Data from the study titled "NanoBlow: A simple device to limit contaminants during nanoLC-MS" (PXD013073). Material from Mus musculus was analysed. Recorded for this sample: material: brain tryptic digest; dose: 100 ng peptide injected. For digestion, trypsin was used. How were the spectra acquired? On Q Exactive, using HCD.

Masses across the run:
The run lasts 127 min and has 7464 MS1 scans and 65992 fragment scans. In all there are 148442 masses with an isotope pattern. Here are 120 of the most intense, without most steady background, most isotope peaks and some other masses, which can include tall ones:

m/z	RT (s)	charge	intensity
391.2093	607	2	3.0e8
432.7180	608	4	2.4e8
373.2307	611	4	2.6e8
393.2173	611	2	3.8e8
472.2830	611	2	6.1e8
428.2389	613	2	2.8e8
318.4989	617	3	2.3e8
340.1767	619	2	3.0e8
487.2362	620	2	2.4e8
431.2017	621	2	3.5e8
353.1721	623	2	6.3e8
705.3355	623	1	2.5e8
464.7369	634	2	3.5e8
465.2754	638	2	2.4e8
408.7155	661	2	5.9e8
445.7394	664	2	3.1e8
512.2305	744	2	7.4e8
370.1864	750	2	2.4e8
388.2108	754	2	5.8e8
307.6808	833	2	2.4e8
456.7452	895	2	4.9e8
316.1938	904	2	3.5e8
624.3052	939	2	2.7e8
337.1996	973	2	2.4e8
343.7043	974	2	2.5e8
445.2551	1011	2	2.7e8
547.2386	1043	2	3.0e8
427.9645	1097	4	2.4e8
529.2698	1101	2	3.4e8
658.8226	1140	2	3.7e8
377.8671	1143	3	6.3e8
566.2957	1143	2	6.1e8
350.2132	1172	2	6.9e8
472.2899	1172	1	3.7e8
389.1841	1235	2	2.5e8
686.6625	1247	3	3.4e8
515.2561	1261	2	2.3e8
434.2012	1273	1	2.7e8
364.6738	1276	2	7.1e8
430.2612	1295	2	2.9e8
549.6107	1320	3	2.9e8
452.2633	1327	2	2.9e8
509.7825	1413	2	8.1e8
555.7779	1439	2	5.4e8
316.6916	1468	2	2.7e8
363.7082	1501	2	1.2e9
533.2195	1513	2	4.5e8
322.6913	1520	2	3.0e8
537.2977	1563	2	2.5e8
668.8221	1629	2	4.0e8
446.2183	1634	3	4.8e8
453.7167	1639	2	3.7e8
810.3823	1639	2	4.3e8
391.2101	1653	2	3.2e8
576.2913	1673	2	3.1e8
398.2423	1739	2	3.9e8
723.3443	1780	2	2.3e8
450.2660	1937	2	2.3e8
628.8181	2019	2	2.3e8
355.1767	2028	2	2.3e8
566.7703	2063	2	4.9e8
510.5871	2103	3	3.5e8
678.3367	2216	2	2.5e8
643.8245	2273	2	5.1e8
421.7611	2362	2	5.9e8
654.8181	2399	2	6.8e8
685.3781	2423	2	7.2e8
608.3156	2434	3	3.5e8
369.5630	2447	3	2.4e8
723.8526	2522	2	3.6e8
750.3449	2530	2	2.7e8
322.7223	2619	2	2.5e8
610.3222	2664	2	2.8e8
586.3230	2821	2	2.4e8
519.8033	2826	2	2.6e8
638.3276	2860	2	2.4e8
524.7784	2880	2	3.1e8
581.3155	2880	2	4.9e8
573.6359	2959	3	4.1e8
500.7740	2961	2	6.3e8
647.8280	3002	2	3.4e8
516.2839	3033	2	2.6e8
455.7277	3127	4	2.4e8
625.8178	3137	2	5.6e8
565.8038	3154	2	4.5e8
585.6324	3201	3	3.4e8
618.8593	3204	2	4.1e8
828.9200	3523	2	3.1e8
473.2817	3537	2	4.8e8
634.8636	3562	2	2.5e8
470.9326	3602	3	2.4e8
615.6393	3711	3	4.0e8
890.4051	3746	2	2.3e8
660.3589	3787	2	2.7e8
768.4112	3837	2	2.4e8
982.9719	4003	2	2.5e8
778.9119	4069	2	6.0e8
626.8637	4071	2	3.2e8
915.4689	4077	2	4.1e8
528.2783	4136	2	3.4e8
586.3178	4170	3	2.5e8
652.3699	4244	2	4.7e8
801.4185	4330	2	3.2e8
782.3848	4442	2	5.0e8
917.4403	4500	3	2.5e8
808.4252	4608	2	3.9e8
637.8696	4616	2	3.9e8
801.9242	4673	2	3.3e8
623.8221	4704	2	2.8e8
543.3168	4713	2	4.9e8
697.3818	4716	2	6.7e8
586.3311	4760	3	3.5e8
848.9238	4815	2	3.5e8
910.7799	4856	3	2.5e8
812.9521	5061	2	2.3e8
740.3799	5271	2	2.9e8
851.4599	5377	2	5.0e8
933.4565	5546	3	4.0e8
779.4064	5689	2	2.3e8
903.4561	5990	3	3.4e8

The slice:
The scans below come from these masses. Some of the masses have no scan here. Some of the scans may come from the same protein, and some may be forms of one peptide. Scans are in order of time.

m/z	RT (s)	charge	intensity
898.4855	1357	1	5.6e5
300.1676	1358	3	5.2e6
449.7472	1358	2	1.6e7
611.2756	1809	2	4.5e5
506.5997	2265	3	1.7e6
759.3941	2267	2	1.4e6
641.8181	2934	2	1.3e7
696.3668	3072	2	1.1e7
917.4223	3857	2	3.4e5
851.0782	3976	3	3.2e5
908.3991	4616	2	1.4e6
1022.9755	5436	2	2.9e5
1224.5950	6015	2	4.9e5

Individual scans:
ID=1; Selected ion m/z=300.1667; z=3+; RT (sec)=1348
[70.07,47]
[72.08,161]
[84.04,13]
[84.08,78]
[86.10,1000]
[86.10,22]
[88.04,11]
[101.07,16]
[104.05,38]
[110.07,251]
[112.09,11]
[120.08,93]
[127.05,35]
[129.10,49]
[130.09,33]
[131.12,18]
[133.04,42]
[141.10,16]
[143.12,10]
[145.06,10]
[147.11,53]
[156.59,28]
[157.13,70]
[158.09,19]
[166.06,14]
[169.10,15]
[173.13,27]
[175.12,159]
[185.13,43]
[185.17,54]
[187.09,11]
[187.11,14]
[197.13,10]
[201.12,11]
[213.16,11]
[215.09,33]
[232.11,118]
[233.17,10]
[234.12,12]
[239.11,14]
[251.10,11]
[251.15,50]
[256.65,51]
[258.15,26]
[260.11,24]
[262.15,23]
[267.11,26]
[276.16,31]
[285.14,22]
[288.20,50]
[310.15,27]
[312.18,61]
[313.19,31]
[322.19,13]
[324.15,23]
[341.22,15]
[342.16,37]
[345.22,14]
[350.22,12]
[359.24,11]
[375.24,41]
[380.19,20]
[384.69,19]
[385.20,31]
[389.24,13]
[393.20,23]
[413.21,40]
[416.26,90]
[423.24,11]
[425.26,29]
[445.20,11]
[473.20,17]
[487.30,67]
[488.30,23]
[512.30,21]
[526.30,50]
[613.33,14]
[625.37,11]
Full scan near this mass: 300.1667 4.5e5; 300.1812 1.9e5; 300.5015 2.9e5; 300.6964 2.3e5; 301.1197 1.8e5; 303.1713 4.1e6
Call: LC(cam)VLHEK
Confidence: strong, 95%
Protein: Albumin (ALB, P02769, Bos taurus), a common contaminant
Fragment matches:
86.10: imm(L/I)
110.07: imm(H)
72.08: imm(V)
232.11: int. C(cam)V-CO
84.08: imm(K-NH3)
185.17: int. VL-CO
147.11: y1
251.15: int. LH
526.30: y4
129.10: y1-H2O
133.04: imm(C(cam))
413.21: y3
130.09: y1-NH3
276.16: y2
313.19: y5²⁺
267.11: int. HE
258.15: y2-H2O
260.11: int. C(cam)V
393.20: y6²⁺
380.19: int. LHE
384.69: y6-NH3²⁺
239.11: int. HE-CO
84.04: imm(E-H2O)
350.22: int. VLH
625.37: y5
213.16: int. VL

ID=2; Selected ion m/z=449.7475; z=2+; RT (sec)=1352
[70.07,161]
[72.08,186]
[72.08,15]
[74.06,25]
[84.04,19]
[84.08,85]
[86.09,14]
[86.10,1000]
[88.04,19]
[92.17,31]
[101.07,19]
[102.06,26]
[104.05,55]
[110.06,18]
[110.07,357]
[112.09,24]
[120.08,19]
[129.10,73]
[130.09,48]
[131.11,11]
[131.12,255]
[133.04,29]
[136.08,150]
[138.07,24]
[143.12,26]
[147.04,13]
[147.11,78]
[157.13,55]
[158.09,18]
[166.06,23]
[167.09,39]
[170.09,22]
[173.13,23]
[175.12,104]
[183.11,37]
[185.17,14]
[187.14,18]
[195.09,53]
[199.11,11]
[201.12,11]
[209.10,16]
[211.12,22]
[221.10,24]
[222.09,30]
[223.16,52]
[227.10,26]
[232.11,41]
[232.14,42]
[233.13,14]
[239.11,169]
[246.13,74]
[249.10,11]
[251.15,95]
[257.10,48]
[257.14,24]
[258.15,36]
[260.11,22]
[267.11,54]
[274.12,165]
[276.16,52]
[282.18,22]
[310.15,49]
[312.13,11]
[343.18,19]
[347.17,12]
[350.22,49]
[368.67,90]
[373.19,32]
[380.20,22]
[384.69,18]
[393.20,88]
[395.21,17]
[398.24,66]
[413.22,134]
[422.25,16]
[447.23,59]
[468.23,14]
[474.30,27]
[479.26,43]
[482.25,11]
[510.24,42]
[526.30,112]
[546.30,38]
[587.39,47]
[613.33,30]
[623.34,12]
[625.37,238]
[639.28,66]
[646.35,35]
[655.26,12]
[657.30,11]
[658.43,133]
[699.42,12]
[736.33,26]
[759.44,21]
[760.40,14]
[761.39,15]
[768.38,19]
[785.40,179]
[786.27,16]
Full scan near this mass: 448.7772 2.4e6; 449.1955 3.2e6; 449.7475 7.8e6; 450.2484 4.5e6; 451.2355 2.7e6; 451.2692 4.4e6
Same neutral mass as scan 1, at another charge and at about the same time. Shared peaks include scan 1's y1, y2, y3, y4, y5 and y6²⁺.
Call: LC(cam)VLHEK
Confidence: very strong, 99%
Protein: Albumin (ALB, P02769, Bos taurus), a common contaminant
Fragment matches:
86.10: imm(L/I)
110.07: imm(H)
625.37: y5
72.08: imm(V)
785.40: y6
239.11: int. HE-CO
274.12: b2
413.22: y3
526.30: y4
251.15: int. LH
393.20: y6²⁺
84.08: imm(K-NH3)
147.11: y1
246.13: a2
129.10: y1-H2O
267.11: int. HE
223.16: int. LH-CO
276.16: y2
350.22: int. VLH
130.09: y1-NH3
479.26: int. VLHE
232.11: int. C(cam)V-CO
258.15: y2-H2O
373.19: b3
133.04: imm(C(cam))
102.06: imm(E)
260.11: int. C(cam)V
380.20: int. LHE
84.04: imm(E-H2O)
768.38: y6-NH3
384.69: y6-NH3²⁺
395.21: y3-H2O
623.34: b5
249.10: int. HE-H2O

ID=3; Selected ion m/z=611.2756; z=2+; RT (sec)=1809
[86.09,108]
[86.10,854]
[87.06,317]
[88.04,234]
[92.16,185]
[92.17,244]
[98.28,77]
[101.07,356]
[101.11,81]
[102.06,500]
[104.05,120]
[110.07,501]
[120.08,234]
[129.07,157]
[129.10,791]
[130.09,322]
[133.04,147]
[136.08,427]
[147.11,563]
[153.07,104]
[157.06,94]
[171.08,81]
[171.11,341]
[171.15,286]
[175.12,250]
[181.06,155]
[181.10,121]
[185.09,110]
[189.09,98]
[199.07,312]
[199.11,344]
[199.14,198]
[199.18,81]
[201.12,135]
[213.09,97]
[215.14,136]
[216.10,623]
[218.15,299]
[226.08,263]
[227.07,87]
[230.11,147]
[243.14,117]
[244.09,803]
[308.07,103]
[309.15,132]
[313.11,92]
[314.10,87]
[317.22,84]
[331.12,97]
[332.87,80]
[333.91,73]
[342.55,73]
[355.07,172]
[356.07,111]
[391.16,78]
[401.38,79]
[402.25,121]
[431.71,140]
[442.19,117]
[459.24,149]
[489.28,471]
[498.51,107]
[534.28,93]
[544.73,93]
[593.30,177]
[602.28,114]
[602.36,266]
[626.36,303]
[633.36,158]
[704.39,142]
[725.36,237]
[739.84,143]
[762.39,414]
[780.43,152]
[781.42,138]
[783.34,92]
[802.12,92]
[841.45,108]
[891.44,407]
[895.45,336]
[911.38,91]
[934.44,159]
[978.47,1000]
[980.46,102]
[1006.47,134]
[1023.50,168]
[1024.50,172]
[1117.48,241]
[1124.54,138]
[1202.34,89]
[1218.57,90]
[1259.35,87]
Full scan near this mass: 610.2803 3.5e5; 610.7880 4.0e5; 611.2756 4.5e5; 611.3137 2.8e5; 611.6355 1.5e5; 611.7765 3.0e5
Call: NESEC(cam)LSNIR
Confidence: strong, 90%
Protein: Rho guanine nucleotide exchange factor 7 (Arhgef7, Q9ES28)
Fragment matches:
978.47: y8
86.10: imm(L/I)
244.09: b2
216.10: a2
102.06: imm(E)
489.28: y4
762.39: y6
891.44: y7
87.06: a1
602.36: y5
226.08: b2-H2O
175.12: y1
133.04: imm(C(cam))
402.25: y3
602.28: precursor-H2O²⁺
331.12: b3
313.11: b3-H2O
314.10: b3-NH3
227.07: b2-NH3

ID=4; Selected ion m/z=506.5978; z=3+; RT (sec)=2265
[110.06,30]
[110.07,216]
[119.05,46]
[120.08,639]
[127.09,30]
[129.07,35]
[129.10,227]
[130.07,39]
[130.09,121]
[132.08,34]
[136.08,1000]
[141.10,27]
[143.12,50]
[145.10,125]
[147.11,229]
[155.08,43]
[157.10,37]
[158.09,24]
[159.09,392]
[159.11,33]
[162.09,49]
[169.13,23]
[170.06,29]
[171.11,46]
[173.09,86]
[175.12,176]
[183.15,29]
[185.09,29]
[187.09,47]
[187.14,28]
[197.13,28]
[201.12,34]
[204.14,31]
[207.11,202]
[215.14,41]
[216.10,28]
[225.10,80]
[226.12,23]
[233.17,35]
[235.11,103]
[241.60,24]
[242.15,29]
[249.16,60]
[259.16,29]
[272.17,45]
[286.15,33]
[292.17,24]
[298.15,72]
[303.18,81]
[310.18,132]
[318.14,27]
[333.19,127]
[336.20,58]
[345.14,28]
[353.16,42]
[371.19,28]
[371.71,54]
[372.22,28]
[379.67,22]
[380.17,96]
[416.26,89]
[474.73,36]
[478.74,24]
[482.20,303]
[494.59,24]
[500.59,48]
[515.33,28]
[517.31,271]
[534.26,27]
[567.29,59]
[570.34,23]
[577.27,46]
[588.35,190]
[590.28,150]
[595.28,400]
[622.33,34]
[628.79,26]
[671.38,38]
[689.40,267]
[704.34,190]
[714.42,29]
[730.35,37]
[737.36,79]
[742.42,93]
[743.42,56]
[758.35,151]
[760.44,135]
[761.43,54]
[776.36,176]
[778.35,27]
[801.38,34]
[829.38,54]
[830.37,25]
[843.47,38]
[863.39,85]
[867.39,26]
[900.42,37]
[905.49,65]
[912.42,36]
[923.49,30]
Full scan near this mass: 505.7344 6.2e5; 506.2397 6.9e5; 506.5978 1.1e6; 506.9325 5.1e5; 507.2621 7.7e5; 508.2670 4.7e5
Call: HSQELYATATLQR
Confidence: very strong, 99%
Protein: Catenin delta-2 (Ctnnd2, O35927)
Fragment matches:
136.08: imm(Y)
595.28: b5
482.20: b4
517.31: y4
689.40: y6
110.07: imm(H)
207.11: int. YA-CO
588.35: y5
175.12: y1
758.35: b6
760.44: y7
145.10: int. AT-CO
235.11: int. YA
742.42: y7-H2O
416.26: y3
173.09: int. AT
303.18: y2
225.10: b2
298.15: b5²⁺
905.49: y8-H2O
567.29: a5
336.20: y6-H2O²⁺
829.38: b7
371.71: y7-H2O²⁺
500.59: precursor-H2O³⁺
577.27: b5-H2O
155.08: int. AT-H2O
353.16: b3
215.14: int. TL
671.38: y6-H2O
730.35: a6
912.42: b8-H2O
286.15: y2-NH3
923.49: y8
242.15: int. LQ
259.16: y4²⁺
197.13: int. TL-H2O
371.19: int. QEL
345.14: int. SQE
187.14: int. TL-CO
216.10: int. SQ
534.26: int. QELY
241.60: b4²⁺
158.09: y1-NH3
570.34: y5-H2O
379.67: b6²⁺

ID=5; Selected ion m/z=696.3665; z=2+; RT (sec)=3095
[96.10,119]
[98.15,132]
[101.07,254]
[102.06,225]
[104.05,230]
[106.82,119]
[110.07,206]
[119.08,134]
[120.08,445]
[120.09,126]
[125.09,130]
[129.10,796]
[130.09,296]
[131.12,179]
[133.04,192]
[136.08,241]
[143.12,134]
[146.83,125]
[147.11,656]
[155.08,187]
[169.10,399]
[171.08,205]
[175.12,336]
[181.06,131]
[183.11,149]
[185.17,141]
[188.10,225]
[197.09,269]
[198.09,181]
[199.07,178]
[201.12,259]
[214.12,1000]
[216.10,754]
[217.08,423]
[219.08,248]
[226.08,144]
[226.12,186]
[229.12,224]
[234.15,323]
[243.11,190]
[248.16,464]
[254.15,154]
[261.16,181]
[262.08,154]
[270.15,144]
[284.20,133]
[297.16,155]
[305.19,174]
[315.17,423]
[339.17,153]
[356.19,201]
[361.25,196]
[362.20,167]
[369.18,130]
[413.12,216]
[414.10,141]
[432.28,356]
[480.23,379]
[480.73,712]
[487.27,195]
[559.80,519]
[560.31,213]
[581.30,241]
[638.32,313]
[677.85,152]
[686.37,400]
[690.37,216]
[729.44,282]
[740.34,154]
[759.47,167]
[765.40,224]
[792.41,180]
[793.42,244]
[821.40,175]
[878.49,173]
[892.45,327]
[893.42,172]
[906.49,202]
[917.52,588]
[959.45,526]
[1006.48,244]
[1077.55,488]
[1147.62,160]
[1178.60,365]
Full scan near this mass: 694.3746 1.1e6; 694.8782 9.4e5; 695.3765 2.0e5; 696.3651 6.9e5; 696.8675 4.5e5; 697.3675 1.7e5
Call: VNTC(cam)GTDVIALTK
Confidence: very strong, 99%
Protein: BLOC-1-related complex subunit 7 (Borcs7, Q9CRC6)
Fragment matches:
214.12: b2
129.10: y1-H2O
147.11: y1
917.52: y9
1077.55: y10
248.16: y2
315.17: b3
1178.60: y11
432.28: y4
638.32: y12-NH3²⁺
130.09: y1-NH3
197.09: b2-NH3
581.30: y11-NH3²⁺
361.25: y3
133.04: imm(C(cam))
759.47: y7
297.16: b3-H2O
284.20: int. VIA

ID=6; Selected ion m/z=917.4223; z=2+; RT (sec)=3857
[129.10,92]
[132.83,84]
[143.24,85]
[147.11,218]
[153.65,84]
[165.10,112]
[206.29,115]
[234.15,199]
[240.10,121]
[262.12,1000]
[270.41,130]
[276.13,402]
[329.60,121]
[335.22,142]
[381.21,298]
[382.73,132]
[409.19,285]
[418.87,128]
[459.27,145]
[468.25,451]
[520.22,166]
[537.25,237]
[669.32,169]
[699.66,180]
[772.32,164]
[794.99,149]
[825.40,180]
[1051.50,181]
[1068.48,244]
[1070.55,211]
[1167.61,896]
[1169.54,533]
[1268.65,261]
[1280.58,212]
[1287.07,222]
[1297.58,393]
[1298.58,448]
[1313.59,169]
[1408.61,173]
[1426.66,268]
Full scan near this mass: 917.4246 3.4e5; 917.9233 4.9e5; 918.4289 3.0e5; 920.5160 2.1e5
Call: FNFQQTNEDELSFSK
Confidence: very strong, 99%
Protein: Rho guanine nucleotide exchange factor 7 (Arhgef7, Q9ES28)
Fragment matches:
262.12: b2
1169.54: y10
468.25: y4
1298.58: y11 M+1
276.13: int. FQ
1297.58: y11
381.21: y3
409.19: b3
1068.48: y9
537.25: b4
147.11: y1
1280.58: y11-NH3
234.15: y2
825.40: y7
1408.61: y12-NH3
520.22: b4-NH3
129.10: y1-H2O

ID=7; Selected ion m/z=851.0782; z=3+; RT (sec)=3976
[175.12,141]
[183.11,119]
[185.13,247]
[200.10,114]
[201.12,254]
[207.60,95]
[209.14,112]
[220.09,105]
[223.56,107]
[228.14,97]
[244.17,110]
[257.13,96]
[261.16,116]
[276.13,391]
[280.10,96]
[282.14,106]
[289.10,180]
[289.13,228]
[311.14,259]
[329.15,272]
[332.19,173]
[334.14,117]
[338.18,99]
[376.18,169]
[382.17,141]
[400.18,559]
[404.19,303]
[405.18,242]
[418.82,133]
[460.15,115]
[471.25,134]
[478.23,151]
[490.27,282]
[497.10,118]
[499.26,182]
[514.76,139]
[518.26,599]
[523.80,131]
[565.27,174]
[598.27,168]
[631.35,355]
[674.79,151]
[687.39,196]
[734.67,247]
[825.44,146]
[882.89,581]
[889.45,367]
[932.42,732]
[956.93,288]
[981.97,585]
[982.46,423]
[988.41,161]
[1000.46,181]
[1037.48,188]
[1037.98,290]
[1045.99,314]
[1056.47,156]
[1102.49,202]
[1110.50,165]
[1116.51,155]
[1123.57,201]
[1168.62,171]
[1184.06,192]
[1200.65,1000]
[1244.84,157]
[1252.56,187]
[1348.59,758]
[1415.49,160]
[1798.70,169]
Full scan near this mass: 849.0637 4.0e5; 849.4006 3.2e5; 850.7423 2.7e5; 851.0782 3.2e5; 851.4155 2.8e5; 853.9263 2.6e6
Call: ALFQQVVGAC(cam)KPC(cam)SDPNLSMAEK selected as M+1
Confidence: strong, 85%
Other candidates: ALFQ(deam)QVVGAC(cam)KPC(cam)SDPNLSMAEK (very weak, 5%)
Deamidation and a 13C precursor both add about 1 Da.
Protein: Dedicator of cytokinesis protein 3 (Dock3, Q8CIQ7)
Fragment matches for the first candidate:
1348.59: y12
932.42: y17²⁺
981.97: y18²⁺
882.89: y16²⁺
889.45: y8
1045.99: y19²⁺
404.19: int. FQQ
1037.98: y19-NH3²⁺ M+1
185.13: b2
687.39: b6
1037.48: y19-NH3²⁺
289.10: int. GAC(cam)
565.27: y5
332.19: b3
674.79: y12²⁺
478.23: y4
460.15: int. PC(cam)SD
228.14: int. VGA

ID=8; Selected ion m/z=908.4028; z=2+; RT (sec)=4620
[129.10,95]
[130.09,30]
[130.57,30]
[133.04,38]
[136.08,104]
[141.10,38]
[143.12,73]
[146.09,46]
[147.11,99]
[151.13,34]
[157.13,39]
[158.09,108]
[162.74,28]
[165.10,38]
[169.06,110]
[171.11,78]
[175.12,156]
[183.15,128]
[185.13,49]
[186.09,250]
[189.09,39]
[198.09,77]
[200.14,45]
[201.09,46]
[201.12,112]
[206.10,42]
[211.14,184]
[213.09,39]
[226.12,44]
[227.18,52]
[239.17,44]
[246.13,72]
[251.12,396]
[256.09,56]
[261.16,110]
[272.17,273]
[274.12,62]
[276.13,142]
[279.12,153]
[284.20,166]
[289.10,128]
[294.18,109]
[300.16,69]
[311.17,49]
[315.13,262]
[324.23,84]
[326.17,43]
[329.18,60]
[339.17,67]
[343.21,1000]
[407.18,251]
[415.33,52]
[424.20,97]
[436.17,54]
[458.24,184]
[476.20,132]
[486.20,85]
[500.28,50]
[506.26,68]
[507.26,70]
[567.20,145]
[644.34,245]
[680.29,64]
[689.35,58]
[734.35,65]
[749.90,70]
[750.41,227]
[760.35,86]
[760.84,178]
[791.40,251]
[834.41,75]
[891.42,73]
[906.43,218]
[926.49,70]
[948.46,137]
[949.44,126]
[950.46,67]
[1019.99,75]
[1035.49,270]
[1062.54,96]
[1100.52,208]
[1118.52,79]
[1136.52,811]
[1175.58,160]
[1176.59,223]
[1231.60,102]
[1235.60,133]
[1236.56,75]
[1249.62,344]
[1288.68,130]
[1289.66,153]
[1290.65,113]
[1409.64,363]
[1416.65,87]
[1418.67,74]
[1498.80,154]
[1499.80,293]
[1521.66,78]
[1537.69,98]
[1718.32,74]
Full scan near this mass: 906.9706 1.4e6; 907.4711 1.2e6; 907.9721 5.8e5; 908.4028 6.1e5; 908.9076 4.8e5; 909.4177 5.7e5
Call: MFQC(cam)ITEDFSVDPAR
Confidence: very strong, 99%
Protein: Chronophin (Pdxp, P60487)
Fragment matches:
343.21: y3
1136.52: y10
251.12: a2
1409.64: y12
1249.62: y11
1035.49: y9
407.18: b3
791.40: y7
644.34: y6
906.43: y8
458.24: y4
760.84: y13-NH3²⁺
175.12: y1
279.12: b2
567.20: b4
276.13: int. FQ
289.10: int. QC(cam)
158.09: y1-NH3
1231.60: y11-H2O
1537.69: y13
760.35: y13-H2O²⁺
1118.52: y10-H2O
246.13: int. C(cam)I-CO
680.29: b5
274.12: int. C(cam)I
436.17: int. FQC(cam)
213.09: int. DP
133.04: imm(C(cam))

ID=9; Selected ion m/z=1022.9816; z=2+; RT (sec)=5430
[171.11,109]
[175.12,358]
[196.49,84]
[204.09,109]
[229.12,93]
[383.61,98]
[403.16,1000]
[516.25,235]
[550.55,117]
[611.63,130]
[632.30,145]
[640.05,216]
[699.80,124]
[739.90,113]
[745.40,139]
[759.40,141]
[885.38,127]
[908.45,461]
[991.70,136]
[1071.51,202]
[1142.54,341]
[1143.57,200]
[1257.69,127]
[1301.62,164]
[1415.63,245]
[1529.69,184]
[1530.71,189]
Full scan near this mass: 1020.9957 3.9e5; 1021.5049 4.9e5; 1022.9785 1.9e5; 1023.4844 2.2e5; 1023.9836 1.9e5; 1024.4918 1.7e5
Call: none found

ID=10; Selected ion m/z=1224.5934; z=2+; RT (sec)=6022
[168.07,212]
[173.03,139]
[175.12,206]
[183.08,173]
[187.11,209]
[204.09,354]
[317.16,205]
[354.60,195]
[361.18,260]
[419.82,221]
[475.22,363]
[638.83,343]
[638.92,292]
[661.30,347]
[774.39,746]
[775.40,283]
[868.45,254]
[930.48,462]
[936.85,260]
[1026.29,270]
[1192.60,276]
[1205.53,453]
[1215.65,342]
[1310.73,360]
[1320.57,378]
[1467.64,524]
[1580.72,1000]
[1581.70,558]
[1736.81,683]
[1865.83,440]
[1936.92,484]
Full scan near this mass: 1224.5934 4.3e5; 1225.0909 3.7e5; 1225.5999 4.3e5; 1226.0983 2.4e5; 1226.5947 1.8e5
Call: DVLGQAQGVLFDC(cam)DGVLWNGER
Confidence: very strong, 99%
Protein: Chronophin (Pdxp, P60487)
Fragment matches:
1580.72: y13
774.39: y6
1736.81: y15
1467.64: y12
930.48: y8
1205.53: y10
1320.57: y11
475.22: y4
661.30: y5
361.18: y3
868.45: b9
187.11: a2
175.12: y1

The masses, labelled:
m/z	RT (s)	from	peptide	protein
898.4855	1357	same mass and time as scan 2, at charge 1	LC(cam)VLHEK	ALB of Bos taurus, a contaminant
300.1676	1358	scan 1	LC(cam)VLHEK	ALB of Bos taurus, a contaminant
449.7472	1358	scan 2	LC(cam)VLHEK	ALB of Bos taurus, a contaminant
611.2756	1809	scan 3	NESEC(cam)LSNIR	Arhgef7
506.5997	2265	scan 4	HSQELYATATLQR	Ctnnd2
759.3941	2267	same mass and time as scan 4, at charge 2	HSQELYATATLQR	Ctnnd2
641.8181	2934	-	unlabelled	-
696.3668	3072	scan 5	VNTC(cam)GTDVIALTK	Borcs7
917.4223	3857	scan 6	FNFQQTNEDELSFSK	Arhgef7
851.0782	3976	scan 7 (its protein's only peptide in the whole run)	ALFQQVVGAC(cam)KPC(cam)SDPNLSMAEK selected as M+1	Dock3 (rests on one peptide)
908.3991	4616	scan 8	MFQC(cam)ITEDFSVDPAR	Pdxp
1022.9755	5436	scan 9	unlabelled	-
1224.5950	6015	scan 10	DVLGQAQGVLFDC(cam)DGVLWNGER	Pdxp

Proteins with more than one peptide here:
- Scans 3 and 6: 2 peptides of Rho guanine nucleotide exchange factor 7 (Arhgef7, Q9ES28). These scans cover residues 62-71 and 172-186 of its 862 residues.
- Scans 8 and 10: 2 peptides of Chronophin (Pdxp, P60487). These scans cover residues 14-35 and 214-228 of its 292 residues.